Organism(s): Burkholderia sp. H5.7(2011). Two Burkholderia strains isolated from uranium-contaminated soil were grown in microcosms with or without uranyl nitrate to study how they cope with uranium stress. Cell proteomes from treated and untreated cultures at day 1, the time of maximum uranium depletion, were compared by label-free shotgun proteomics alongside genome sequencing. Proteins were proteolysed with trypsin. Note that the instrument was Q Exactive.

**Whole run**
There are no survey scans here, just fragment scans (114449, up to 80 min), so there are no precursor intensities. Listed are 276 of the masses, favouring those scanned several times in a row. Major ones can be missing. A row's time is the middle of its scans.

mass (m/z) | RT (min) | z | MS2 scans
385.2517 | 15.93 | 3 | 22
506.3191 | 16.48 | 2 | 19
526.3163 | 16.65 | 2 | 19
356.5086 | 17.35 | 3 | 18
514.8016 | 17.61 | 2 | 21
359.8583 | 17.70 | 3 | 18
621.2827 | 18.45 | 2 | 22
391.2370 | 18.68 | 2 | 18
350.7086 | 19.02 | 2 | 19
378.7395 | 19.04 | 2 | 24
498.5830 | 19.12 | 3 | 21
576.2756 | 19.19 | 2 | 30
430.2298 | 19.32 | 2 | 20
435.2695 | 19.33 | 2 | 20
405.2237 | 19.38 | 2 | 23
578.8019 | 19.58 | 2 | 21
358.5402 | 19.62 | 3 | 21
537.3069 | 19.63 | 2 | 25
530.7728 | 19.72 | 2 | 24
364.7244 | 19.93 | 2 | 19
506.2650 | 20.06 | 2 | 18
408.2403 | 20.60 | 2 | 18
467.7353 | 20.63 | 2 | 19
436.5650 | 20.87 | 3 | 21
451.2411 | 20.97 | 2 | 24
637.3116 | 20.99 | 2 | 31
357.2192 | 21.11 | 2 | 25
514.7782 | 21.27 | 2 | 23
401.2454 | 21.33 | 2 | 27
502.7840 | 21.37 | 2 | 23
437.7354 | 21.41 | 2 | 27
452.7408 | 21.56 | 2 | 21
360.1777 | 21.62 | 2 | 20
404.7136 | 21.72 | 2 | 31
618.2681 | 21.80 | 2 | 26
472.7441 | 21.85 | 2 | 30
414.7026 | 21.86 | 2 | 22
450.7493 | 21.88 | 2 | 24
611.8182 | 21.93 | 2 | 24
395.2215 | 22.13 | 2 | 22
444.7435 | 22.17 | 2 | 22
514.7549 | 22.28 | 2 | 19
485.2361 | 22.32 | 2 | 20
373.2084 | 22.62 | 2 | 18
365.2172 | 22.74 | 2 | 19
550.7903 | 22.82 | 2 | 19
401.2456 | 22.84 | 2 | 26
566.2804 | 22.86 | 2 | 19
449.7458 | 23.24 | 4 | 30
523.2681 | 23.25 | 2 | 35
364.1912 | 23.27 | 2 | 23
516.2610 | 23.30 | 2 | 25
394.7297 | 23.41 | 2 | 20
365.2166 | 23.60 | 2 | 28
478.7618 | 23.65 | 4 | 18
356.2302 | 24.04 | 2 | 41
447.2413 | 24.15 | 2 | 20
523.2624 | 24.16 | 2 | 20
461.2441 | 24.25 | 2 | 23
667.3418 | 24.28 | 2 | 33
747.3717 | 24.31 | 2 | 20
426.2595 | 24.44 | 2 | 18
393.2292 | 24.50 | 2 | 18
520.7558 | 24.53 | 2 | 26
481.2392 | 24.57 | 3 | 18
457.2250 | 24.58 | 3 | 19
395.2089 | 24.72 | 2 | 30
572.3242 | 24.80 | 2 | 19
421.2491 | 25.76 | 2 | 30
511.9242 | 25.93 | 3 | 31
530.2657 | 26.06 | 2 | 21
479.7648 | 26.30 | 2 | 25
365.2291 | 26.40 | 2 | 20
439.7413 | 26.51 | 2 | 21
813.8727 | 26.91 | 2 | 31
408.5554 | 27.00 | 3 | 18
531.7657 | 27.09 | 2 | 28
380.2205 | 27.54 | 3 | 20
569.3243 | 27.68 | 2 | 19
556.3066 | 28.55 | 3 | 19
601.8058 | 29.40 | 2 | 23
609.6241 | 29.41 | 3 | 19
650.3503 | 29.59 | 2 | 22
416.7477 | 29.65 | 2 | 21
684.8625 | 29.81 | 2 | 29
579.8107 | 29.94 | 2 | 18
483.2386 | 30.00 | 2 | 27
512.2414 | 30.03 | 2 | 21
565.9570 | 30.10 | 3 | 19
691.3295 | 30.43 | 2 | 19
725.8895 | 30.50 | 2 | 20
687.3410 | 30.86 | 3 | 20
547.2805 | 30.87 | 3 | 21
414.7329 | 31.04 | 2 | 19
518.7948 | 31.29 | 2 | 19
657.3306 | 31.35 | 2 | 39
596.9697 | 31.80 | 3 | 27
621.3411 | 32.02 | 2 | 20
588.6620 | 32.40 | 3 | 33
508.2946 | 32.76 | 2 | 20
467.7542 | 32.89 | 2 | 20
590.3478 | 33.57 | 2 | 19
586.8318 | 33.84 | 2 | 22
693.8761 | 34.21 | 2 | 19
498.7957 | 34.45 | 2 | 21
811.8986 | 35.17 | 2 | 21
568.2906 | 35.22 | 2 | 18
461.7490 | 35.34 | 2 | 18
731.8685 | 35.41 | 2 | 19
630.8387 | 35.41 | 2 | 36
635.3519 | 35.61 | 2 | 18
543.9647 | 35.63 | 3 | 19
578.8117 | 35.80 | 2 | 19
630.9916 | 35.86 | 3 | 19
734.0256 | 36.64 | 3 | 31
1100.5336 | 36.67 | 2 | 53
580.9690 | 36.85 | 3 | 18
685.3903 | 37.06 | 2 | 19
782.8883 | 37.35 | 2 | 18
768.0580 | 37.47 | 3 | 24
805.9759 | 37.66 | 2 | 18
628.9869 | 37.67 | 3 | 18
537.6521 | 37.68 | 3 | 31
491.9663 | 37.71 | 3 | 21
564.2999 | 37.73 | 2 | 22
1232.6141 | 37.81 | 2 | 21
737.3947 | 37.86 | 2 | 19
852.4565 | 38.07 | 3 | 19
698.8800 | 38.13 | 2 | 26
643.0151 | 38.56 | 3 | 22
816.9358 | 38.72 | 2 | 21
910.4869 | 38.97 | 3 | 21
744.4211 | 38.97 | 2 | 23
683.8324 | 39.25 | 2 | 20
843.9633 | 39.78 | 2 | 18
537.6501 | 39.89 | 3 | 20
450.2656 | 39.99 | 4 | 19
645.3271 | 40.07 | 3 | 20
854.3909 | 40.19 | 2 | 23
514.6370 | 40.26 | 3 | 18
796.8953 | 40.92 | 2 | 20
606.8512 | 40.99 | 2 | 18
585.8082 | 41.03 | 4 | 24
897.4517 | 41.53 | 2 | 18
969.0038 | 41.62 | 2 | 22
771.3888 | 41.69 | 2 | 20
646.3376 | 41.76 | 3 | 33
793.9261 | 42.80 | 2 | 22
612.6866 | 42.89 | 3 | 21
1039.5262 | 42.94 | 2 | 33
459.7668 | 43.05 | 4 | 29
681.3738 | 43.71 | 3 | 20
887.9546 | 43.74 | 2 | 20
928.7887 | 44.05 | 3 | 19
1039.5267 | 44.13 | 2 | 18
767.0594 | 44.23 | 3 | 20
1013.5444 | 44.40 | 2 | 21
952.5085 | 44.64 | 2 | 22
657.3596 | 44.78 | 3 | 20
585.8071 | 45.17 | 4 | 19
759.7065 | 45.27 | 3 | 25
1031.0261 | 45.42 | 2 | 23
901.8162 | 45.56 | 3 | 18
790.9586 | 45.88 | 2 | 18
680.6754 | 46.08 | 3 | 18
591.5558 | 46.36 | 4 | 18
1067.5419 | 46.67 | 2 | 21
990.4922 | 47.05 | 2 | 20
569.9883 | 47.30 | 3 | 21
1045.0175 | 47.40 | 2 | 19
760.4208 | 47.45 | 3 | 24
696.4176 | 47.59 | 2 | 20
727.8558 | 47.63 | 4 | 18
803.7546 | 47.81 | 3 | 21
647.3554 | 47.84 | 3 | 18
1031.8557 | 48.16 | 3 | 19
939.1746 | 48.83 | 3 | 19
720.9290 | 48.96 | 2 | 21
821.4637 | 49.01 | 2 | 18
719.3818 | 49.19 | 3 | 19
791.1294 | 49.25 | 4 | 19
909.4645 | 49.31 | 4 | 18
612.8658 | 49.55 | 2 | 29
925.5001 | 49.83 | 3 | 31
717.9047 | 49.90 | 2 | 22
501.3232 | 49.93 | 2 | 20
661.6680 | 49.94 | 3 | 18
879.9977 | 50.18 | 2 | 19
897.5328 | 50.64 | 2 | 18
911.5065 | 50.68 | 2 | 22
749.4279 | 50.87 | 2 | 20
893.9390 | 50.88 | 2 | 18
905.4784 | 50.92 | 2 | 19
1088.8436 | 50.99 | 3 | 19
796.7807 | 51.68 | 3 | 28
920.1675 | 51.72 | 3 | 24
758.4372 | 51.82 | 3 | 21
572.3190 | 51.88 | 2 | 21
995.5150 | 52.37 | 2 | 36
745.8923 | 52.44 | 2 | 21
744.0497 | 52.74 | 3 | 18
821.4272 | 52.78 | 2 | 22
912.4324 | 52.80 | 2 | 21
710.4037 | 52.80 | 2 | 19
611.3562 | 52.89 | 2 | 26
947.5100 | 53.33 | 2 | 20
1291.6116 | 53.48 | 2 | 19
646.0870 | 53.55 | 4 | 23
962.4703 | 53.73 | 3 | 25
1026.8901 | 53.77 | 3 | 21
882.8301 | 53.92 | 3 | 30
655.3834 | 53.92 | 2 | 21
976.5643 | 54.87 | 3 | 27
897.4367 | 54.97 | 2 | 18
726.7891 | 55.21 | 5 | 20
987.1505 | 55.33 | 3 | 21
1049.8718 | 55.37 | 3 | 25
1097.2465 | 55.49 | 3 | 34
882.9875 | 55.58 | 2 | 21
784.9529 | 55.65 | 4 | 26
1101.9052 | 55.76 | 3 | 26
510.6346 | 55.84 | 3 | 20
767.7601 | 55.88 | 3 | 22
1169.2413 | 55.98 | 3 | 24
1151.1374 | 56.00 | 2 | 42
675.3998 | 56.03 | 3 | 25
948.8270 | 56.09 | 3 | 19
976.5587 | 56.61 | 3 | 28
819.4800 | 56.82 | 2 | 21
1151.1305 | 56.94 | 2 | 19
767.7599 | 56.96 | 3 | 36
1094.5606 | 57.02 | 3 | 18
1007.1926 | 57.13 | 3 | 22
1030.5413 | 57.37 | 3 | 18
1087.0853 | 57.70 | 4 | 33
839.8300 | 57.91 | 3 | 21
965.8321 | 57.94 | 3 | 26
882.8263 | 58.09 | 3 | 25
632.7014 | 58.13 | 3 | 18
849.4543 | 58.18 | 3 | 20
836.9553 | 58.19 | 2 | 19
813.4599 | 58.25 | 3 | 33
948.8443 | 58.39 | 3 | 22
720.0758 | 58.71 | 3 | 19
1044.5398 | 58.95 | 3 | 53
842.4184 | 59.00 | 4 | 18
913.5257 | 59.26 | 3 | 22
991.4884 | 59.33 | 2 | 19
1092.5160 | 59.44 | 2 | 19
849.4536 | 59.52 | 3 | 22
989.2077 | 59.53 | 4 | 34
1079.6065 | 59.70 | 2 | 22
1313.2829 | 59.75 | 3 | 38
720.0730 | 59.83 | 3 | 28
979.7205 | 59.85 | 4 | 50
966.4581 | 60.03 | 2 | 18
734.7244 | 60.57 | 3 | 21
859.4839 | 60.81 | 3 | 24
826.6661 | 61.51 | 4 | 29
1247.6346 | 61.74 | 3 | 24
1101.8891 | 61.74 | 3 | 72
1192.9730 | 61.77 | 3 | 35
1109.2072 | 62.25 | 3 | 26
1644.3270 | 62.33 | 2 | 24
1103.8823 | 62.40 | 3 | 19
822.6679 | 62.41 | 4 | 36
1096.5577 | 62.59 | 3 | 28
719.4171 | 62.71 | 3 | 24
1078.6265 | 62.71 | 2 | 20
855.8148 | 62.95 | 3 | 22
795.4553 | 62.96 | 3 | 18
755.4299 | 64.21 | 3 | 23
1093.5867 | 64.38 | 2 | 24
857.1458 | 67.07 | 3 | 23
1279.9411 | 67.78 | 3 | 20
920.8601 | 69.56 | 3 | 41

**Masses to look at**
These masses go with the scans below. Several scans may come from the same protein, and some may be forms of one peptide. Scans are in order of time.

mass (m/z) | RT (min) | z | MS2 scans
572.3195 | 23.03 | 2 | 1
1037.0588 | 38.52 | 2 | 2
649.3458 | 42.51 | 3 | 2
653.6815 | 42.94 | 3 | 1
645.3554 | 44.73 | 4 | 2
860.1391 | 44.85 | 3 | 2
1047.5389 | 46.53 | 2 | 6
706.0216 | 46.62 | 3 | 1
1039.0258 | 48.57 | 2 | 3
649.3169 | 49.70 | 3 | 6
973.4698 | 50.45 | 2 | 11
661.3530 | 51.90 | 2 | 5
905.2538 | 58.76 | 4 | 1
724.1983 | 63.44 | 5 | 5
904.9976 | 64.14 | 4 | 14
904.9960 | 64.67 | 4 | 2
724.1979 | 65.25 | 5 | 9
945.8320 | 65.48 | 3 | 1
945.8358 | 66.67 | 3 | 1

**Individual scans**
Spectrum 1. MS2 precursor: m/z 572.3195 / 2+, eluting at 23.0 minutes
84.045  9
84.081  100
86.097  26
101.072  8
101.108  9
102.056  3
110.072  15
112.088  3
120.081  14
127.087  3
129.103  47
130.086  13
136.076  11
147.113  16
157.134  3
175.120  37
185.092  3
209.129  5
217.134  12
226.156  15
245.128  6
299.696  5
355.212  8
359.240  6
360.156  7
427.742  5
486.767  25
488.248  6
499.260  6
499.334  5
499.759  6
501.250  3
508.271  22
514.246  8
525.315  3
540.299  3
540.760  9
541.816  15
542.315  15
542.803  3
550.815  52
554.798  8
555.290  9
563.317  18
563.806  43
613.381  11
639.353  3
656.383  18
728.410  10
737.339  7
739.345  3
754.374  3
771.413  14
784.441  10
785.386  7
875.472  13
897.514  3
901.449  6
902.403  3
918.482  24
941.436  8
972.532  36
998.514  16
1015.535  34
Match: KPFDPERVR - 99%
Source protein: Virulence sensor protein BvgS (DM43_1815, A0AA88Z1P3, Burkholderia cepacia)
Peak identities:
84.045  9 Imm-E-H2O
84.081  100 Imm-K-NH3
86.097  26 unassigned
101.072  8 unassigned
101.108  9 a1
102.056  3 Imm-E
110.072  15 unassigned
112.088  3 Imm-R-NH3
120.081  14 Imm-F
127.087  3 unassigned
129.103  47 unassigned
130.086  13 unassigned
136.076  11 unassigned
147.113  16 unassigned
157.134  3 unassigned
175.120  37 y1
185.092  3 unassigned
209.129  5 b2-NH3
217.134  12 unassigned
226.156  15 b2
245.128  6 unassigned
299.696  5 unassigned
355.212  8 b3-H2O
359.240  6 unassigned
360.156  7 internal PFD
427.742  5 unassigned
486.767  25 unassigned
488.248  6 b4
499.260  6 unassigned
499.334  5 unassigned
499.759  6 y8-NH3++
501.250  3 unassigned
508.271  22 y8++
514.246  8 unassigned
525.315  3 unassigned
540.299  3 unassigned
540.760  9 unassigned
541.816  15 unassigned
542.315  15 unassigned
542.803  3 unassigned
550.815  52 unassigned
554.798  8 unassigned
555.290  9 unassigned
563.317  18 precursor-H2O++
563.806  43 precursor-NH3++
613.381  11 unassigned
639.353  3 y5-NH3
656.383  18 y5
728.410  10 unassigned
737.339  7 unassigned
739.345  3 unassigned
754.374  3 unassigned
771.413  14 y6
784.441  10 unassigned
785.386  7 unassigned
875.472  13 unassigned
897.514  3 unassigned
901.449  6 y7-NH3
902.403  3 unassigned
918.482  24 y7
941.436  8 unassigned
972.532  36 unassigned
998.514  16 y8-NH3
1015.535  34 y8

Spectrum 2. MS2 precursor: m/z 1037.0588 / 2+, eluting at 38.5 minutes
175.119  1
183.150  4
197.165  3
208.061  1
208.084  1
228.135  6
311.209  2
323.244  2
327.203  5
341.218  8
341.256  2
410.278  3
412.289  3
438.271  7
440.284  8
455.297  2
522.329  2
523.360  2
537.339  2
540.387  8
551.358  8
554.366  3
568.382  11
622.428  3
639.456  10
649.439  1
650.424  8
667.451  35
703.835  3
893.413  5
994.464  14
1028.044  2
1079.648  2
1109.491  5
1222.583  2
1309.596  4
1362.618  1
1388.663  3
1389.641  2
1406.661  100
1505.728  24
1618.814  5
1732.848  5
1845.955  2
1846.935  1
Match: KVLNIVPSLDTPTC(cam)ATSTR - 99%
Source protein: Thiol peroxidase (tpx, A0AAQ0JJ39, Burkholderia cepacia)
Peak identities:
175.119  1 y1
183.150  4 unassigned
197.165  3 unassigned
208.061  1 unassigned
208.084  1 unassigned
228.135  6 internal LN
311.209  2 unassigned
323.244  2 b3-H2O
327.203  5 internal VLN
341.218  8 internal LNI
341.256  2 b3
410.278  3 unassigned
412.289  3 unassigned
438.271  7 b4-NH3
440.284  8 internal VLNI
455.297  2 b4
522.329  2 unassigned
523.360  2 unassigned
537.339  2 unassigned
540.387  8 a5
551.358  8 b5-NH3
554.366  3 unassigned
568.382  11 b5
622.428  3 unassigned
639.456  10 a6
649.439  1 b6-H2O
650.424  8 b6-NH3
667.451  35 b6
703.835  3 y13++
893.413  5 y8
994.464  14 y9
1028.044  2 precursor-H2O++
1079.648  2 b10
1109.491  5 y10
1222.583  2 y11
1309.596  4 y12
1362.618  1 unassigned
1388.663  3 y13-H2O
1389.641  2 y13-NH3
1406.661  100 y13
1505.728  24 y14
1618.814  5 y15
1732.848  5 y16
1845.955  2 y17
1846.935  1 unassigned

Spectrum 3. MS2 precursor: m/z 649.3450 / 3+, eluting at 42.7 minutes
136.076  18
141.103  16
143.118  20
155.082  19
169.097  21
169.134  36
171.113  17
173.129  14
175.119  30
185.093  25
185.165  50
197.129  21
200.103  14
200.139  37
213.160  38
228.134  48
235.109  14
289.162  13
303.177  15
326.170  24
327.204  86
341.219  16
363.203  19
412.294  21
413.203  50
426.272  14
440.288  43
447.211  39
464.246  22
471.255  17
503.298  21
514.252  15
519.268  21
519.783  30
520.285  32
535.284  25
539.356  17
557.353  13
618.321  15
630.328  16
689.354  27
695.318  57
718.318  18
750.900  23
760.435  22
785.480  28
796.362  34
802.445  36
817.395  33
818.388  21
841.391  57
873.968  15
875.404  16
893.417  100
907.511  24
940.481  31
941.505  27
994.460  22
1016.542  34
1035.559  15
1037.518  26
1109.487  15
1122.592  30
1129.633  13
Match: VLNIVPSLDTPTC(cam)ATSTR as its M+1 isotope - 99%
Source protein: Thiol peroxidase (tpx, A0AAQ0JJ39, Burkholderia cepacia)
Peak identities:
136.076  18 unassigned
141.103  16 unassigned
143.118  20 unassigned
155.082  19 unassigned
169.097  21 unassigned
169.134  36 unassigned
171.113  17 unassigned
173.129  14 unassigned
175.119  30 y1
185.093  25 unassigned
185.165  50 a2
197.129  21 unassigned
200.103  14 unassigned
200.139  37 unassigned
213.160  38 b2
228.134  48 unassigned
235.109  14 unassigned
289.162  13 unassigned
303.177  15 unassigned
326.170  24 unassigned
327.204  86 b3
341.219  16 internal LNI
363.203  19 y3
412.294  21 a4
413.203  50 internal PSLD
426.272  14 unassigned
440.288  43 b4
447.211  39 y8++
464.246  22 y4
471.255  17 unassigned
503.298  21 unassigned
514.252  15 internal PSLDT
519.268  21 unassigned
519.783  30 unassigned
520.285  32 unassigned
535.284  25 y5
539.356  17 b5
557.353  13 unassigned
618.321  15 unassigned
630.328  16 unassigned
689.354  27 unassigned
695.318  57 y6
718.318  18 unassigned
750.900  23 unassigned
760.435  22 unassigned
785.480  28 unassigned
796.362  34 y7
802.445  36 unassigned
817.395  33 unassigned
818.388  21 unassigned
841.391  57 unassigned
873.968  15 unassigned
875.404  16 y8-H2O
893.417  100 y8
907.511  24 unassigned
940.481  31 unassigned
941.505  27 unassigned
994.460  22 y9
1016.542  34 unassigned
1035.559  15 unassigned
1037.518  26 unassigned
1109.487  15 y10
1122.592  30 unassigned
1129.633  13 unassigned

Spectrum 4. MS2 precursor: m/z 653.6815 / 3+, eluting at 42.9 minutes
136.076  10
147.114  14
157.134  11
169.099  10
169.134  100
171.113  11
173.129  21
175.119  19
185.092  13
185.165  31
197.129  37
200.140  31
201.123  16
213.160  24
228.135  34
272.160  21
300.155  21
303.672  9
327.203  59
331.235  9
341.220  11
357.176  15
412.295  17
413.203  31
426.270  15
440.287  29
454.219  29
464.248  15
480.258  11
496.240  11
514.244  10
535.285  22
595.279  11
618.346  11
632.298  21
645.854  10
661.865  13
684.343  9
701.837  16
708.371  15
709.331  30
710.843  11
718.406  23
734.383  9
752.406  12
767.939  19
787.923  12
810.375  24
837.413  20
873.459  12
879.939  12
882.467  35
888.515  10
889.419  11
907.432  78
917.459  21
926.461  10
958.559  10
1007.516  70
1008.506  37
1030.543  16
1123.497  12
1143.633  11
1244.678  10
Match: VLNIVPSLDTPTC(pam)ATSTR - 90%
Source protein: Thiol peroxidase (tpx, A0AAQ0JJ39, Burkholderia cepacia)
Peak identities:
136.076  10 unassigned
147.114  14 unassigned
157.134  11 unassigned
169.099  10 unassigned
169.134  100 unassigned
171.113  11 unassigned
173.129  21 unassigned
175.119  19 y1
185.092  13 unassigned
185.165  31 a2
197.129  37 unassigned
200.140  31 unassigned
201.123  16 unassigned
213.160  24 b2
228.135  34 unassigned
272.160  21 unassigned
300.155  21 internal TPT
303.672  9 unassigned
327.203  59 b3
331.235  9 unassigned
341.220  11 internal LNI
357.176  15 unassigned
412.295  17 a4
413.203  31 internal PSLD
426.270  15 unassigned
440.287  29 b4
454.219  29 y8++
464.248  15 y4
480.258  11 unassigned
496.240  11 unassigned
514.244  10 unassigned
535.285  22 y5
595.279  11 unassigned
618.346  11 unassigned
632.298  21 unassigned
645.854  10 unassigned
661.865  13 unassigned
684.343  9 unassigned
701.837  16 y13-H2O++
708.371  15 unassigned
709.331  30 y6
710.843  11 y13++
718.406  23 unassigned
734.383  9 unassigned
752.406  12 unassigned
767.939  19 unassigned
787.923  12 unassigned
810.375  24 y7
837.413  20 unassigned
873.459  12 unassigned
879.939  12 unassigned
882.467  35 unassigned
888.515  10 unassigned
889.419  11 y8-H2O
907.432  78 y8
917.459  21 unassigned
926.461  10 unassigned
958.559  10 unassigned
1007.516  70 unassigned
1008.506  37 unassigned
1030.543  16 unassigned
1123.497  12 y10
1143.633  11 unassigned
1244.678  10 unassigned

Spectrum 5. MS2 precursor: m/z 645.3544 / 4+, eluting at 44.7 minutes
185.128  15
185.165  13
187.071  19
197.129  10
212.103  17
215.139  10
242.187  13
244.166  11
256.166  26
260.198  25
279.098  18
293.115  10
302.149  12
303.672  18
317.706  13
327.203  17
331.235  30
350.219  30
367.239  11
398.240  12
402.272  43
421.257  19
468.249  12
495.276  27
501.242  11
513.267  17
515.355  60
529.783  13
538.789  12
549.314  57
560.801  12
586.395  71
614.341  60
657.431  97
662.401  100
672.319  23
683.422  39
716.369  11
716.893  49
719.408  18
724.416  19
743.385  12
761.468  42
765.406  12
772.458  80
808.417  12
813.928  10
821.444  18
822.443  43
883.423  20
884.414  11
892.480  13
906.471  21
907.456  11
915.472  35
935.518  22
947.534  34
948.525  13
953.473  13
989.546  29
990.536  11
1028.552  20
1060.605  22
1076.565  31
Match: VIHAQLVGEIKDEPNYDAALAALK - 99%
Source protein: a variant or close relative of Thiol peroxidase (tpx, A0AAQ0JJ39, Burkholderia cepacia)
Peak identities:
185.128  15 internal AL
185.165  13 a2
187.071  19 internal GE
197.129  10 unassigned
212.103  17 internal PN
215.139  10 unassigned
242.187  13 y2-H2O
244.166  11 unassigned
256.166  26 internal AAL
260.198  25 y2
279.098  18 internal YD
293.115  10 unassigned
302.149  12 unassigned
303.672  18 unassigned
317.706  13 unassigned
327.203  17 internal AALA
331.235  30 y3
350.219  30 b3
367.239  11 unassigned
398.240  12 internal QLVG
402.272  43 y4
421.257  19 b4
468.249  12 unassigned
495.276  27 unassigned
501.242  11 unassigned
513.267  17 unassigned
515.355  60 y5
529.783  13 unassigned
538.789  12 unassigned
549.314  57 b5
560.801  12 unassigned
586.395  71 y6
614.341  60 unassigned
657.431  97 y7
662.401  100 b6
672.319  23 unassigned
683.422  39 unassigned
716.369  11 unassigned
716.893  49 b13++
719.408  18 unassigned
724.416  19 unassigned
743.385  12 unassigned
761.468  42 b7
765.406  12 unassigned
772.458  80 y8
808.417  12 unassigned
813.928  10 b15-NH3++
821.444  18 unassigned
822.443  43 b15++
883.423  20 unassigned
884.414  11 unassigned
892.480  13 unassigned
906.471  21 unassigned
907.456  11 unassigned
915.472  35 unassigned
935.518  22 y9
947.534  34 b9
948.525  13 unassigned
953.473  13 unassigned
989.546  29 unassigned
990.536  11 unassigned
1028.552  20 unassigned
1060.605  22 unassigned
1076.565  31 unassigned

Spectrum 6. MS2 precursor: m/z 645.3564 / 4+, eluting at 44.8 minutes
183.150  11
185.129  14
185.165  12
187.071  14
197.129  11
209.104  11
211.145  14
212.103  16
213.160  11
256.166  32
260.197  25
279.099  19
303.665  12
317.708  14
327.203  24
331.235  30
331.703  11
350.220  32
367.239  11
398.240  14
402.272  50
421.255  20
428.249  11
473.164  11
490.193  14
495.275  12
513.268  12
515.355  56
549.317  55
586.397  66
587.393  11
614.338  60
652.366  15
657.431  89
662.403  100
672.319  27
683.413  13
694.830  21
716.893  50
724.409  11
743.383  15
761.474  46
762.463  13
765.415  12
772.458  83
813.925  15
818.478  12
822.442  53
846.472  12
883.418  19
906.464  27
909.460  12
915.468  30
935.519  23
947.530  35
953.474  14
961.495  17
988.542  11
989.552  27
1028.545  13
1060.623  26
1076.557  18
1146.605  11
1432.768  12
Same precursor as scan 5 and at about the same time. The peaks in common include that scan's y2, y3, y4, y5, y6, y7, y8 and y9.
Match: VIHAQLVGEIKDEPNYDAALAALK - 99%
Source protein: a variant or close relative of Thiol peroxidase (tpx, A0AAQ0JJ39, Burkholderia cepacia)
Peak identities:
183.150  11 unassigned
185.129  14 internal AL
185.165  12 a2
187.071  14 internal GE
197.129  11 unassigned
209.104  11 internal HA
211.145  14 unassigned
212.103  16 internal PN
213.160  11 b2
256.166  32 internal AAL
260.197  25 y2
279.099  19 internal YD
303.665  12 unassigned
317.708  14 unassigned
327.203  24 internal AALA
331.235  30 y3
331.703  11 b6++
350.220  32 b3
367.239  11 unassigned
398.240  14 internal QLVG
402.272  50 y4
421.255  20 b4
428.249  11 internal GEIK
473.164  11 unassigned
490.193  14 internal PNYD
495.275  12 unassigned
513.268  12 unassigned
515.355  56 y5
549.317  55 b5
586.397  66 y6
587.393  11 unassigned
614.338  60 unassigned
652.366  15 b12++
657.431  89 y7
662.403  100 b6
672.319  27 unassigned
683.413  13 unassigned
694.830  21 unassigned
716.893  50 b13++
724.409  11 unassigned
743.383  15 unassigned
761.474  46 b7
762.463  13 unassigned
765.415  12 b14++
772.458  83 y8
813.925  15 b15-NH3++
818.478  12 b8
822.442  53 b15++
846.472  12 unassigned
883.418  19 unassigned
906.464  27 unassigned
909.460  12 y17++
915.468  30 unassigned
935.519  23 y9
947.530  35 b9
953.474  14 unassigned
961.495  17 b17++
988.542  11 unassigned
989.552  27 unassigned
1028.545  13 unassigned
1060.623  26 b10
1076.557  18 unassigned
1146.605  11 y11
1432.768  12 b13

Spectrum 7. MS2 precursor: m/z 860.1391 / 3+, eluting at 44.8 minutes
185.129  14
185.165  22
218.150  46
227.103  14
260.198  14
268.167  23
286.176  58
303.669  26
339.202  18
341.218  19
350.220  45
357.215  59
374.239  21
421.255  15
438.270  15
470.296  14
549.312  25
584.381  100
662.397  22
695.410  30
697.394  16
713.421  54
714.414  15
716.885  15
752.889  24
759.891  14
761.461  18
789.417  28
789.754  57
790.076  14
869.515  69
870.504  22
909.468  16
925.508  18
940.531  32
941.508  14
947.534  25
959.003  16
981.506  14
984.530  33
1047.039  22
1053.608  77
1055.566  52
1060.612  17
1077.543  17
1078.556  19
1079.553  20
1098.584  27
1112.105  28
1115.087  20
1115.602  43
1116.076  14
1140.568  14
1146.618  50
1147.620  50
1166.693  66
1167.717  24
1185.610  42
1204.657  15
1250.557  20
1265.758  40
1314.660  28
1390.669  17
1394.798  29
The same neutral mass as scan 6, at another charge and at about the same time. The peaks in common include scan 6's b6, b7, b9, b10, b13++, y2, y11 and y17++.
Match: VIHAQLVGEIKDEPNYDAALAALK - 90%
Source protein: a variant or close relative of Thiol peroxidase (tpx, A0AAQ0JJ39, Burkholderia cepacia)
Peak identities:
185.129  14 unassigned
185.165  22 a2
218.150  46 unassigned
227.103  14 unassigned
260.198  14 y2
268.167  23 unassigned
286.176  58 unassigned
303.669  26 unassigned
339.202  18 unassigned
341.218  19 internal QLV
350.220  45 b3
357.215  59 internal IKD
374.239  21 unassigned
421.255  15 b4
438.270  15 unassigned
470.296  14 unassigned
549.312  25 b5
584.381  100 unassigned
662.397  22 b6
695.410  30 unassigned
697.394  16 unassigned
713.421  54 unassigned
714.414  15 unassigned
716.885  15 b13++
752.889  24 unassigned
759.891  14 y14++
761.461  18 b7
789.417  28 y22+++
789.754  57 y22+++ isotope
790.076  14 unassigned
869.515  69 unassigned
870.504  22 unassigned
909.468  16 y17++
925.508  18 unassigned
940.531  32 unassigned
941.508  14 unassigned
947.534  25 b9
959.003  16 y18++
981.506  14 unassigned
984.530  33 unassigned
1047.039  22 unassigned
1053.608  77 unassigned
1055.566  52 unassigned
1060.612  17 b10
1077.543  17 unassigned
1078.556  19 unassigned
1079.553  20 y20++
1098.584  27 unassigned
1112.105  28 unassigned
1115.087  20 y21++
1115.602  43 unassigned
1116.076  14 b21-NH3++
1140.568  14 unassigned
1146.618  50 y11
1147.620  50 y11 isotope
1166.693  66 unassigned
1167.717  24 unassigned
1185.610  42 unassigned
1204.657  15 unassigned
1250.557  20 unassigned
1265.758  40 unassigned
1314.660  28 unassigned
1390.669  17 y13
1394.798  29 unassigned

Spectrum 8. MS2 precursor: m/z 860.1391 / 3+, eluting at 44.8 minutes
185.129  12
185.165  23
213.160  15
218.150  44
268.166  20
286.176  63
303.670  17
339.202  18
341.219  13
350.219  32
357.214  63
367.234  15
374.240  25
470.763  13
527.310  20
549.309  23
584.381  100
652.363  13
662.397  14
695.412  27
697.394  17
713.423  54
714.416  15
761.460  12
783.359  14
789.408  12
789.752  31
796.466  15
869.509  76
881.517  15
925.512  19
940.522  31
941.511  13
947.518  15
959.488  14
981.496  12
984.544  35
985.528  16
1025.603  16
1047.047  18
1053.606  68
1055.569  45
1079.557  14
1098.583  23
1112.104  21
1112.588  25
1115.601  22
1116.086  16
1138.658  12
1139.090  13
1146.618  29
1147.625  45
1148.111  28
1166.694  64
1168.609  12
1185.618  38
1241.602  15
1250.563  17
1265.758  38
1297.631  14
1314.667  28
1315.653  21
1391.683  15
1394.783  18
The same precursor as scan 7 and at about the same time. The peaks in common include that scan's b3, b5, b6, b7, b9, y11, y20++ and y22+++.
Match: VIHAQLVGEIKDEPNYDAALAALK - 90%
Source protein: a variant or close relative of Thiol peroxidase (tpx, A0AAQ0JJ39, Burkholderia cepacia)
Peak identities:
185.129  12 unassigned
185.165  23 a2
213.160  15 b2
218.150  44 unassigned
268.166  20 unassigned
286.176  63 unassigned
303.670  17 unassigned
339.202  18 unassigned
341.219  13 unassigned
350.219  32 b3
357.214  63 unassigned
367.234  15 unassigned
374.240  25 unassigned
470.763  13 unassigned
527.310  20 unassigned
549.309  23 b5
584.381  100 unassigned
652.363  13 b12++
662.397  14 b6
695.412  27 unassigned
697.394  17 unassigned
713.423  54 unassigned
714.416  15 unassigned
761.460  12 b7
783.359  14 unassigned
789.408  12 y22+++
789.752  31 unassigned
796.466  15 unassigned
869.509  76 unassigned
881.517  15 unassigned
925.512  19 unassigned
940.522  31 unassigned
941.511  13 unassigned
947.518  15 b9
959.488  14 unassigned
981.496  12 unassigned
984.544  35 unassigned
985.528  16 unassigned
1025.603  16 unassigned
1047.047  18 unassigned
1053.606  68 unassigned
1055.569  45 unassigned
1079.557  14 y20++
1098.583  23 unassigned
1112.104  21 unassigned
1112.588  25 unassigned
1115.601  22 b21-H2O++
1116.086  16 b21-NH3++
1138.658  12 unassigned
1139.090  13 unassigned
1146.618  29 y11
1147.625  45 unassigned
1148.111  28 unassigned
1166.694  64 unassigned
1168.609  12 unassigned
1185.618  38 unassigned
1241.602  15 unassigned
1250.563  17 unassigned
1265.758  38 unassigned
1297.631  14 unassigned
1314.667  28 unassigned
1315.653  21 unassigned
1391.683  15 unassigned
1394.783  18 unassigned

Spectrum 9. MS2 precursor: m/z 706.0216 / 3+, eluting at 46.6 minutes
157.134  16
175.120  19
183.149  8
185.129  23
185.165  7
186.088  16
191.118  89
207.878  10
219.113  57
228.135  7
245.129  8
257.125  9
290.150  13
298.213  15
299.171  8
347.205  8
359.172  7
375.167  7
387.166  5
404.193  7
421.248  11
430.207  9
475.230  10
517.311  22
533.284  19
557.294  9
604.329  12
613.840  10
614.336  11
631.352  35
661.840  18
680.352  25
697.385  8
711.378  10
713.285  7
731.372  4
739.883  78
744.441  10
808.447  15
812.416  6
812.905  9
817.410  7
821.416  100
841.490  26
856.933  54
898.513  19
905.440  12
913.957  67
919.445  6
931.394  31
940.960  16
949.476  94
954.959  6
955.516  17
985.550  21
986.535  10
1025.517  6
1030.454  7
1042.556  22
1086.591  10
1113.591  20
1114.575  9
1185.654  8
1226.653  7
Match: AFANAYGVDVTSGPLNGLTAR and a sodium ion in place of a proton (+21.982 Da), position not fixed by the fragments - 90%
Source protein: Thiol peroxidase (tpx, A0AAQ0JJ39, Burkholderia cepacia)
Peak identities:
157.134  16 unassigned
175.120  19 y1
183.149  8 unassigned
185.129  23 unassigned
185.165  7 unassigned
186.088  16 internal AN
191.118  89 a2
207.878  10 unassigned
219.113  57 b2
228.135  7 internal LN
245.129  8 unassigned
257.125  9 internal ANA
290.150  13 b3
298.213  15 unassigned
299.171  8 unassigned
347.205  8 y3
359.172  7 unassigned
375.167  7 unassigned
387.166  5 b4-NH3
404.193  7 b4
421.248  11 y8++
430.207  9 unassigned
475.230  10 b5
517.311  22 y5
533.284  19 unassigned
557.294  9 unassigned
604.329  12 unassigned
613.840  10 unassigned
614.336  11 unassigned
631.352  35 y6
661.840  18 y13++
680.352  25 unassigned
697.385  8 unassigned
711.378  10 y14++
713.285  7 unassigned
731.372  4 y15-NH3++
739.883  78 y15++
744.441  10 y7
808.447  15 unassigned
812.416  6 y16-H2O++
812.905  9 y16-NH3++
817.410  7 unassigned
821.416  100 y16++
841.490  26 y8
856.933  54 y17++
898.513  19 y9
905.440  12 y18-NH3++
913.957  67 y18++
919.445  6 unassigned
931.394  31 b9
940.960  16 y19-NH3++
949.476  94 y19++
954.959  6 unassigned
955.516  17 unassigned
985.550  21 y10
986.535  10 unassigned
1025.517  6 unassigned
1030.454  7 b10
1042.556  22 unassigned
1086.591  10 y11
1113.591  20 unassigned
1114.575  9 unassigned
1185.654  8 y12
1226.653  7 unassigned

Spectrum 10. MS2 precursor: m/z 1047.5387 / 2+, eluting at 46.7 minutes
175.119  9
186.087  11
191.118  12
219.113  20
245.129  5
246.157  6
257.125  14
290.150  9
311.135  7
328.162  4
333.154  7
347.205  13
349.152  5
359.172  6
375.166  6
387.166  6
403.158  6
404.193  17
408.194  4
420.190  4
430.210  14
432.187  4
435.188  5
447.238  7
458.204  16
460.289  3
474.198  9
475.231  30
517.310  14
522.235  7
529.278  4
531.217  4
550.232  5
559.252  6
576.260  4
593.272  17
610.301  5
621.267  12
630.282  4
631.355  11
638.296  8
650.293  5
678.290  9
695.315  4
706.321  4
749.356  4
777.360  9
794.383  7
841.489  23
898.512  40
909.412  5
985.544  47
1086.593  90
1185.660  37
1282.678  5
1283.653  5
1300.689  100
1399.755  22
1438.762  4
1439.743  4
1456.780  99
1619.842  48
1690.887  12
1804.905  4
Compared with scan 9, the neutral mass is about 21.98 Da lighter. The peaks in common include that scan's y3, y5, y6, y8, y9, y10, y11 and y12. Moved by the same mass: that scan's b9 to 909.412.
Match: AFANAYGVDVTSGPLNGLTAR - 99%
Source protein: Thiol peroxidase (tpx, A0AAQ0JJ39, Burkholderia cepacia)
Peak identities:
175.119  9 y1
186.087  11 internal AN
191.118  12 a2
219.113  20 b2
245.129  5 unassigned
246.157  6 y2
257.125  14 internal ANA
290.150  9 b3
311.135  7 unassigned
328.162  4 unassigned
333.154  7 internal FAN
347.205  13 y3
349.152  5 internal NAY
359.172  6 unassigned
375.166  6 unassigned
387.166  6 b4-NH3
403.158  6 unassigned
404.193  17 b4
408.194  4 unassigned
420.190  4 internal ANAY
430.210  14 unassigned
432.187  4 unassigned
435.188  5 internal YGVD
447.238  7 a5
458.204  16 b5-NH3
460.289  3 y4
474.198  9 unassigned
475.231  30 b5
517.310  14 y5
522.235  7 unassigned
529.278  4 unassigned
531.217  4 unassigned
550.232  5 unassigned
559.252  6 unassigned
576.260  4 unassigned
593.272  17 unassigned
610.301  5 a6
621.267  12 b6-NH3
630.282  4 unassigned
631.355  11 y6
638.296  8 b6
650.293  5 unassigned
678.290  9 b7-NH3
695.315  4 b7
706.321  4 unassigned
749.356  4 unassigned
777.360  9 b8-NH3
794.383  7 b8
841.489  23 y8
898.512  40 y9
909.412  5 b9
985.544  47 y10
1086.593  90 y11
1185.660  37 y12
1282.678  5 y13-H2O
1283.653  5 y13-NH3
1300.689  100 y13
1399.755  22 y14
1438.762  4 y15-H2O
1439.743  4 y15-NH3
1456.780  99 y15
1619.842  48 y16
1690.887  12 y17
1804.905  4 unassigned

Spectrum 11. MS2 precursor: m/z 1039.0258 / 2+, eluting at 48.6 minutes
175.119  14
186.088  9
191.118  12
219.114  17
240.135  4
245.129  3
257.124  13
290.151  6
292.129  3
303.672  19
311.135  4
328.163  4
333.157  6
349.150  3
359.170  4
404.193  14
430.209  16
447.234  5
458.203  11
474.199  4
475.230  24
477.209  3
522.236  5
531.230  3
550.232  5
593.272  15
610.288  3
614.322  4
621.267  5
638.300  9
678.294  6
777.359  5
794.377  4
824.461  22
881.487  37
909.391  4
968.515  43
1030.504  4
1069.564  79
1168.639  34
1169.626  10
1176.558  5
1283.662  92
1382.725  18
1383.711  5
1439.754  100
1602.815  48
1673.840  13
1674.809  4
Against scan 10, the neutral mass is about 17.03 Da lighter. Shared peaks include scan 10's b2, b3, b4, b5, b6, b8 and y1. Moved by the same mass: that scan's y6 to 614.322, y8 to 824.461, y9 to 881.487, y10 to 968.515, y11 to 1069.564.
Match: AFANAYGVDVTSGPLN(-nh3)GLTAR - 70%
Source protein: Thiol peroxidase (tpx, A0AAQ0JJ39, Burkholderia cepacia), if the peptide is right
Peak identities:
175.119  14 y1
186.088  9 internal AN
191.118  12 a2
219.114  17 b2
240.135  4 unassigned
245.129  3 unassigned
257.124  13 internal ANA
290.151  6 b3
292.129  3 internal AYG
303.672  19 unassigned
311.135  4 unassigned
328.163  4 unassigned
333.157  6 internal FAN
349.150  3 internal NAY
359.170  4 unassigned
404.193  14 b4
430.209  16 unassigned
447.234  5 a5
458.203  11 b5-NH3
474.199  4 unassigned
475.230  24 b5
477.209  3 unassigned
522.236  5 unassigned
531.230  3 unassigned
550.232  5 unassigned
593.272  15 unassigned
610.288  3 unassigned
614.322  4 y6
621.267  5 b6-NH3
638.300  9 b6
678.294  6 b7-NH3
777.359  5 b8-NH3
794.377  4 b8
824.461  22 y8
881.487  37 y9
909.391  4 unassigned
968.515  43 y10
1030.504  4 precursor-NH3++
1069.564  79 y11
1168.639  34 y12
1169.626  10 unassigned
1176.558  5 unassigned
1283.662  92 y13
1382.725  18 y14
1383.711  5 unassigned
1439.754  100 y15
1602.815  48 y16
1673.840  13 y17
1674.809  4 unassigned

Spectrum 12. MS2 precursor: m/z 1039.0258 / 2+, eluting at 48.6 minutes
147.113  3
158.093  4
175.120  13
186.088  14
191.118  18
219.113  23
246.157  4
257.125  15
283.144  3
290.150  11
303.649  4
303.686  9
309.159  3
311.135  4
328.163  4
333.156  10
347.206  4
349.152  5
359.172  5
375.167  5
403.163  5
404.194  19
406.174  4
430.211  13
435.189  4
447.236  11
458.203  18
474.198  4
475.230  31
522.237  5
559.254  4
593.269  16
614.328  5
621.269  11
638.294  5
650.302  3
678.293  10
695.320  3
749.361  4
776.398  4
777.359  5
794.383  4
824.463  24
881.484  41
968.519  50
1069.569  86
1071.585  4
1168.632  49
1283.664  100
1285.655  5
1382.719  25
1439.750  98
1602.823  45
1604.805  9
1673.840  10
Relative to scan 10, the neutral mass is about 17.03 Da lighter. Recurring here: scan 10's b4, b5, b6, b7, b8, y1, y2 and y3. Shifted by that mass: scan 10's y6 to 614.328, y8 to 824.463, y9 to 881.484, y10 to 968.519, y11 to 1069.569.
Match: AFANAYGVDVTSGPLN(-nh3)GLTAR - 70%
Source protein: Thiol peroxidase (tpx, A0AAQ0JJ39, Burkholderia cepacia), if the peptide is right
Peak identities:
147.113  3 unassigned
158.093  4 y1-NH3
175.120  13 y1
186.088  14 internal AN
191.118  18 a2
219.113  23 b2
246.157  4 y2
257.125  15 internal ANA
283.144  3 unassigned
290.150  11 b3
303.649  4 unassigned
303.686  9 unassigned
309.159  3 unassigned
311.135  4 unassigned
328.163  4 unassigned
333.156  10 internal FAN
347.206  4 y3
349.152  5 internal NAY
359.172  5 unassigned
375.167  5 unassigned
403.163  5 unassigned
404.194  19 b4
406.174  4 internal NAYG
430.211  13 unassigned
435.189  4 internal YGVD
447.236  11 a5
458.203  18 b5-NH3
474.198  4 unassigned
475.230  31 b5
522.237  5 unassigned
559.254  4 unassigned
593.269  16 unassigned
614.328  5 y6
621.269  11 b6-NH3
638.294  5 b6
650.302  3 unassigned
678.293  10 b7-NH3
695.320  3 b7
749.361  4 unassigned
776.398  4 unassigned
777.359  5 b8-NH3
794.383  4 b8
824.463  24 y8
881.484  41 y9
968.519  50 y10
1069.569  86 y11
1071.585  4 unassigned
1168.632  49 y12
1283.664  100 y13
1285.655  5 unassigned
1382.719  25 y14
1439.750  98 y15
1602.823  45 y16
1604.805  9 unassigned
1673.840  10 y17

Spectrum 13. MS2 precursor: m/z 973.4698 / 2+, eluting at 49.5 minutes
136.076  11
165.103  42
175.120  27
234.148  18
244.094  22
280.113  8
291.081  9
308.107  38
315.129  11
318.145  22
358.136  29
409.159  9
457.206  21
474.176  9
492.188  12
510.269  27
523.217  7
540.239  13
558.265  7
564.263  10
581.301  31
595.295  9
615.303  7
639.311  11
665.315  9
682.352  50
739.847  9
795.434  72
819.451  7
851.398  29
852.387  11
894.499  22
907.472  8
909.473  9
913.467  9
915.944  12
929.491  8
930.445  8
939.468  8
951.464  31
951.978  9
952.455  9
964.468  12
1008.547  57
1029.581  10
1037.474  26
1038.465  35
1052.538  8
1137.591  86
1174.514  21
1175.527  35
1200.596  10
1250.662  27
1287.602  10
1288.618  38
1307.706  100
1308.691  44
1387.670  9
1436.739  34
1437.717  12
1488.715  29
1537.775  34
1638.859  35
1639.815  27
Match: unknown

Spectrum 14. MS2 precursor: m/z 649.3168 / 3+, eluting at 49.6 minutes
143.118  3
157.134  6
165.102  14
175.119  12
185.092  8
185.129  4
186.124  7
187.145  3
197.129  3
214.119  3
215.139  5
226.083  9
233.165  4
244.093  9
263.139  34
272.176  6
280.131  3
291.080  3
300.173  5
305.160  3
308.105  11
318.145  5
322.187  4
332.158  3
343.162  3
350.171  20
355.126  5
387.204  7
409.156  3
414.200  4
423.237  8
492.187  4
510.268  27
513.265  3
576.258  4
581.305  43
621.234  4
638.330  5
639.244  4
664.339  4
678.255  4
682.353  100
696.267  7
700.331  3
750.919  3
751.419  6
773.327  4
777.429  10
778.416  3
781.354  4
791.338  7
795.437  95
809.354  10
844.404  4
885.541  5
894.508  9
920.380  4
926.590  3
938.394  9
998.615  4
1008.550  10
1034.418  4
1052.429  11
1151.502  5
Match: not identified

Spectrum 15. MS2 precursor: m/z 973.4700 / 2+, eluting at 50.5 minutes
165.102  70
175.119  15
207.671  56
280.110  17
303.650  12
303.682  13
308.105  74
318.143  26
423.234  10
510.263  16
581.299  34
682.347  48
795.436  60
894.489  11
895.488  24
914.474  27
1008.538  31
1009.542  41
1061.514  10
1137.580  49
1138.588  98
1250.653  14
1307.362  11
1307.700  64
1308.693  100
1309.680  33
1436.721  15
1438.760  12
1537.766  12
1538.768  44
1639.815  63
Match: not identified

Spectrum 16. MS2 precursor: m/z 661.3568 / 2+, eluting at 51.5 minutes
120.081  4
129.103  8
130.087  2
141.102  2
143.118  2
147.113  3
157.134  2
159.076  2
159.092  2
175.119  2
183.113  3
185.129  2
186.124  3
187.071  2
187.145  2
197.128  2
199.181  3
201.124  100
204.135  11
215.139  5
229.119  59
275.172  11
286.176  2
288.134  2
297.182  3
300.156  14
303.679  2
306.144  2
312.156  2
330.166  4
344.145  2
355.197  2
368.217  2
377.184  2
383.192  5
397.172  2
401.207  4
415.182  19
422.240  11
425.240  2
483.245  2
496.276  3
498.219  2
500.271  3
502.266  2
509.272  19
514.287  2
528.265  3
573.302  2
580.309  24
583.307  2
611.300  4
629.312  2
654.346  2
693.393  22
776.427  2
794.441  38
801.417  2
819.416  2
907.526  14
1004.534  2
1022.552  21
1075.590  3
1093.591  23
Match: no peptide assigned

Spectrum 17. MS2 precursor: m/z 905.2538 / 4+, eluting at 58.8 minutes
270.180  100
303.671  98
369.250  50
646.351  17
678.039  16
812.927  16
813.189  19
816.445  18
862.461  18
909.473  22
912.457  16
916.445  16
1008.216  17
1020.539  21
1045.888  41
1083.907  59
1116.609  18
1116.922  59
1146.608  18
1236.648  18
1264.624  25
Match: AVVVLDAQDKVIHAQLVGEIKDEPNYDAALAALK as its M+1 isotope - 55%
Source protein: a variant or close relative of Thiol peroxidase (tpx, A0AAQ0JJ39, Burkholderia cepacia), if the peptide is right
Peak identities:
270.180  100 b3
303.671  98 unassigned
369.250  50 b4
646.351  17 unassigned
678.039  16 unassigned
812.927  16 unassigned
813.189  19 unassigned
816.445  18 y15++
862.461  18 unassigned
909.473  22 y17++
912.457  16 unassigned
916.445  16 unassigned
1008.216  17 unassigned
1020.539  21 unassigned
1045.888  41 y29+++
1083.907  59 unassigned
1116.609  18 y31+++
1116.922  59 unassigned
1146.608  18 y11
1236.648  18 unassigned
1264.624  25 unassigned

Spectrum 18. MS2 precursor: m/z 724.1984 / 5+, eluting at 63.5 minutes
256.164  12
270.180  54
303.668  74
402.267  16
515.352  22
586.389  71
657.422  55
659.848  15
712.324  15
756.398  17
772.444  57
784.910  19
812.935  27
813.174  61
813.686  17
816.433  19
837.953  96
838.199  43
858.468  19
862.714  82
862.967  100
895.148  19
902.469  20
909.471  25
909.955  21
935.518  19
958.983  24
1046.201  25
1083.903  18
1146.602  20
Relative to scan 6, this peptide measures about 1038.56 Da heavier. The peaks in common include scan 6's y4, y5, y6, y7, y8, y9, y11 and y17++.
Match: AVVVLDAQDKVIHAQLVGEIKDEPNYDAALAALK - 90%
Source protein: a variant or close relative of Thiol peroxidase (tpx, A0AAQ0JJ39, Burkholderia cepacia)
Peak identities:
256.164  12 internal AAL
270.180  54 b3
303.668  74 unassigned
402.267  16 y4
515.352  22 y5
586.389  71 y6
657.422  55 y7
659.848  15 unassigned
712.324  15 unassigned
756.398  17 unassigned
772.444  57 y8
784.910  19 unassigned
812.935  27 unassigned
813.174  61 unassigned
813.686  17 unassigned
816.433  19 y15++
837.953  96 unassigned
838.199  43 unassigned
858.468  19 unassigned
862.714  82 unassigned
862.967  100 unassigned
895.148  19 unassigned
902.469  20 unassigned
909.471  25 y17++
909.955  21 unassigned
935.518  19 y9
958.983  24 y18++
1046.201  25 unassigned
1083.903  18 unassigned
1146.602  20 y11

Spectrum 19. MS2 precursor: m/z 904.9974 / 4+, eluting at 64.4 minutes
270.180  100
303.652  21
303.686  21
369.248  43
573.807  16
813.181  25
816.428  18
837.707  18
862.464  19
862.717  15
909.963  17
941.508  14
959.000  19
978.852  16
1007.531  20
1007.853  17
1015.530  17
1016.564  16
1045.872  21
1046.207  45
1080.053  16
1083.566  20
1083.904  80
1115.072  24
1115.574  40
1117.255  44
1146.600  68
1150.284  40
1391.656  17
Same neutral mass as scan 18, at another charge. Shared peaks include that scan's b3, y11, y15++ and y18++.
Match: AVVVLDAQDKVIHAQLVGEIKDEPNYDAALAALK - 90%
Source protein: a variant or close relative of Thiol peroxidase (tpx, A0AAQ0JJ39, Burkholderia cepacia)
Peak identities:
270.180  100 b3
303.652  21 unassigned
303.686  21 unassigned
369.248  43 b4
573.807  16 y11++
813.181  25 unassigned
816.428  18 y15++
837.707  18 unassigned
862.464  19 y32++++
862.717  15 y32++++ isotope
909.963  17 unassigned
941.508  14 unassigned
959.000  19 y18++
978.852  16 unassigned
1007.531  20 y28+++
1007.853  17 unassigned
1015.530  17 y19++
1016.564  16 unassigned
1045.872  21 y29+++
1046.207  45 y29+++ isotope
1080.053  16 unassigned
1083.566  20 y30+++
1083.904  80 unassigned
1115.072  24 y21++
1115.574  40 y21++ isotope
1117.255  44 unassigned
1146.600  68 y11
1150.284  40 unassigned
1391.656  17 unassigned

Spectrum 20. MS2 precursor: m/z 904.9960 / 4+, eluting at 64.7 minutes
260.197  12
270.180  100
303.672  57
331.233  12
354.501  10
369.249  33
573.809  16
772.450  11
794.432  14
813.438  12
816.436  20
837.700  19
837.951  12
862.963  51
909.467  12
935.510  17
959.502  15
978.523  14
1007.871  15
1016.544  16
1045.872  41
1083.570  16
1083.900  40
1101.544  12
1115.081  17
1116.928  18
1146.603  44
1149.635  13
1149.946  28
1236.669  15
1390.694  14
Same neutral mass as scan 18, at another charge. Shared peaks include scan 18's b3, y8, y9, y11, y15++ and y17++.
Match: AVVVLDAQDKVIHAQLVGEIKDEPNYDAALAALK - 90%
Source protein: a variant or close relative of Thiol peroxidase (tpx, A0AAQ0JJ39, Burkholderia cepacia)
Peak identities:
260.197  12 y2
270.180  100 b3
303.672  57 unassigned
331.233  12 y3
354.501  10 unassigned
369.249  33 b4
573.809  16 y11++
772.450  11 y8
794.432  14 b15++
813.438  12 unassigned
816.436  20 y15++
837.700  19 y31++++
837.951  12 y31++++ isotope
862.963  51 unassigned
909.467  12 y17++
935.510  17 y9
959.502  15 unassigned
978.523  14 unassigned
1007.871  15 unassigned
1016.544  16 unassigned
1045.872  41 y29+++
1083.570  16 y30+++
1083.900  40 y30+++ isotope
1101.544  12 unassigned
1115.081  17 y21++
1116.928  18 unassigned
1146.603  44 y11
1149.635  13 y32+++
1149.946  28 unassigned
1236.669  15 unassigned
1390.694  14 y13

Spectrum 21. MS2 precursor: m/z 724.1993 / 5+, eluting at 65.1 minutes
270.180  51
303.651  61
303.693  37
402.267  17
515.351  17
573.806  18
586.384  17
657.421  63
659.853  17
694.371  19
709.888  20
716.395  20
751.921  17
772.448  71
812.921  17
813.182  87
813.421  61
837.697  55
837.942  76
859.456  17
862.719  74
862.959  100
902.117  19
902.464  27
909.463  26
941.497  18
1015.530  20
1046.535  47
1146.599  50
Same neutral mass as scan 19, at another charge. Shared peaks include scan 19's b3, y11, y11++ and y19++.
Match: AVVVLDAQDKVIHAQLVGEIKDEPNYDAALAALK - 90%
Source protein: a variant or close relative of Thiol peroxidase (tpx, A0AAQ0JJ39, Burkholderia cepacia)
Peak identities:
270.180  51 b3
303.651  61 unassigned
303.693  37 unassigned
402.267  17 y4
515.351  17 y5
573.806  18 y11++
586.384  17 y6
657.421  63 y7
659.853  17 unassigned
694.371  19 unassigned
709.888  20 unassigned
716.395  20 unassigned
751.921  17 unassigned
772.448  71 y8
812.921  17 unassigned
813.182  87 unassigned
813.421  61 unassigned
837.697  55 unassigned
837.942  76 unassigned
859.456  17 unassigned
862.719  74 unassigned
862.959  100 unassigned
902.117  19 unassigned
902.464  27 unassigned
909.463  26 y17++
941.497  18 unassigned
1015.530  20 y19++
1046.535  47 unassigned
1146.599  50 y11

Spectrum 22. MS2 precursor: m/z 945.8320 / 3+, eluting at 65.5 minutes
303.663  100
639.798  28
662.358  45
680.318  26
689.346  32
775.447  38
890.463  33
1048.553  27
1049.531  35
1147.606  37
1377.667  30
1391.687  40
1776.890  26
Match: KFNEAASSLDNTVVIVVSADLPFAATR - 90%
Source protein: a variant or close relative of Thiol peroxidase (tpx, A0AAQ0JJ39, Burkholderia cepacia)
Peak identities:
303.663  100 unassigned
639.798  28 b12++
662.358  45 y6
680.318  26 b13-H2O++
689.346  32 b13++
775.447  38 y7
890.463  33 y8
1048.553  27 y10
1049.531  35 unassigned
1147.606  37 y11
1377.667  30 b13
1391.687  40 unassigned
1776.890  26 unassigned

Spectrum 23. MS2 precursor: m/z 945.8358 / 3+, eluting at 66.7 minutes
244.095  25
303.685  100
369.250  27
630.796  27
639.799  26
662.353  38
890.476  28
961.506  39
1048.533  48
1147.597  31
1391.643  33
The same precursor as scan 22. Recurring here: scan 22's b12++, y6, y8, y10 and y11.
Match: KFNEAASSLDNTVVIVVSADLPFAATR - 60%
Source protein: a variant or close relative of Thiol peroxidase (tpx, A0AAQ0JJ39, Burkholderia cepacia), if the peptide is right
Peak identities:
244.095  25 unassigned
303.685  100 unassigned
369.250  27 unassigned
630.796  27 b12-H2O++
639.799  26 b12++
662.353  38 y6
890.476  28 y8
961.506  39 y9
1048.533  48 y10
1147.597  31 y11
1391.643  33 unassigned

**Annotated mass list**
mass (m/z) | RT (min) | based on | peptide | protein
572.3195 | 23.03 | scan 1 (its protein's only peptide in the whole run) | KPFDPERVR | Virulence sensor protein BvgS (A0AA88Z1P3) (rests on one peptide)
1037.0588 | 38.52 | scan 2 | KVLNIVPSLDTPTC(cam)ATSTR | tpx
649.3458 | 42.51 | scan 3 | VLNIVPSLDTPTC(cam)ATSTR as its M+1 isotope | tpx
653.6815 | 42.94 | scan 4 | VLNIVPSLDTPTC(pam)ATSTR | tpx
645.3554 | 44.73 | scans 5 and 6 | VIHAQLVGEIKDEPNYDAALAALK | a variant or close relative of tpx
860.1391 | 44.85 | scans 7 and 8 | VIHAQLVGEIKDEPNYDAALAALK | a variant or close relative of tpx
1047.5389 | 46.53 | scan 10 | AFANAYGVDVTSGPLNGLTAR | tpx
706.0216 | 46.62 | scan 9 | AFANAYGVDVTSGPLNGLTAR, carrying a sodium ion in place of a proton (+21.982 Da) at an undetermined site | tpx
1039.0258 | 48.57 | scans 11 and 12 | AFANAYGVDVTSGPLN(-nh3)GLTAR (uncertain) | tpx, if the peptide is right
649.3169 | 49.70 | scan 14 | unassigned | -
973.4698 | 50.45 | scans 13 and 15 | unassigned | -
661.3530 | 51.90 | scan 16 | unassigned | -
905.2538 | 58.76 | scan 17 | AVVVLDAQDKVIHAQLVGEIKDEPNYDAALAALK as its M+1 isotope (uncertain) | a variant or close relative of tpx, if the peptide is right
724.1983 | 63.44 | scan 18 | AVVVLDAQDKVIHAQLVGEIKDEPNYDAALAALK | a variant or close relative of tpx
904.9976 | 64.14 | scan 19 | AVVVLDAQDKVIHAQLVGEIKDEPNYDAALAALK | a variant or close relative of tpx
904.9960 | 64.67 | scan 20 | AVVVLDAQDKVIHAQLVGEIKDEPNYDAALAALK | a variant or close relative of tpx
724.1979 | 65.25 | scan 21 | AVVVLDAQDKVIHAQLVGEIKDEPNYDAALAALK | a variant or close relative of tpx
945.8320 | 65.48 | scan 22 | KFNEAASSLDNTVVIVVSADLPFAATR | a variant or close relative of tpx
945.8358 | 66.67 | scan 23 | KFNEAASSLDNTVVIVVSADLPFAATR (uncertain) | a variant or close relative of tpx, if the peptide is right

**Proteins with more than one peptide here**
- Scans 2, 3, 4, 5, 6, 7, 8, 9, 10, 18, 19, 20, 21 and 22: 6 peptides of Thiol peroxidase (tpx, A0AAQ0JJ39, Burkholderia cepacia) or of its close relatives. Scans 11, 12, 17 and 23 may belong here too.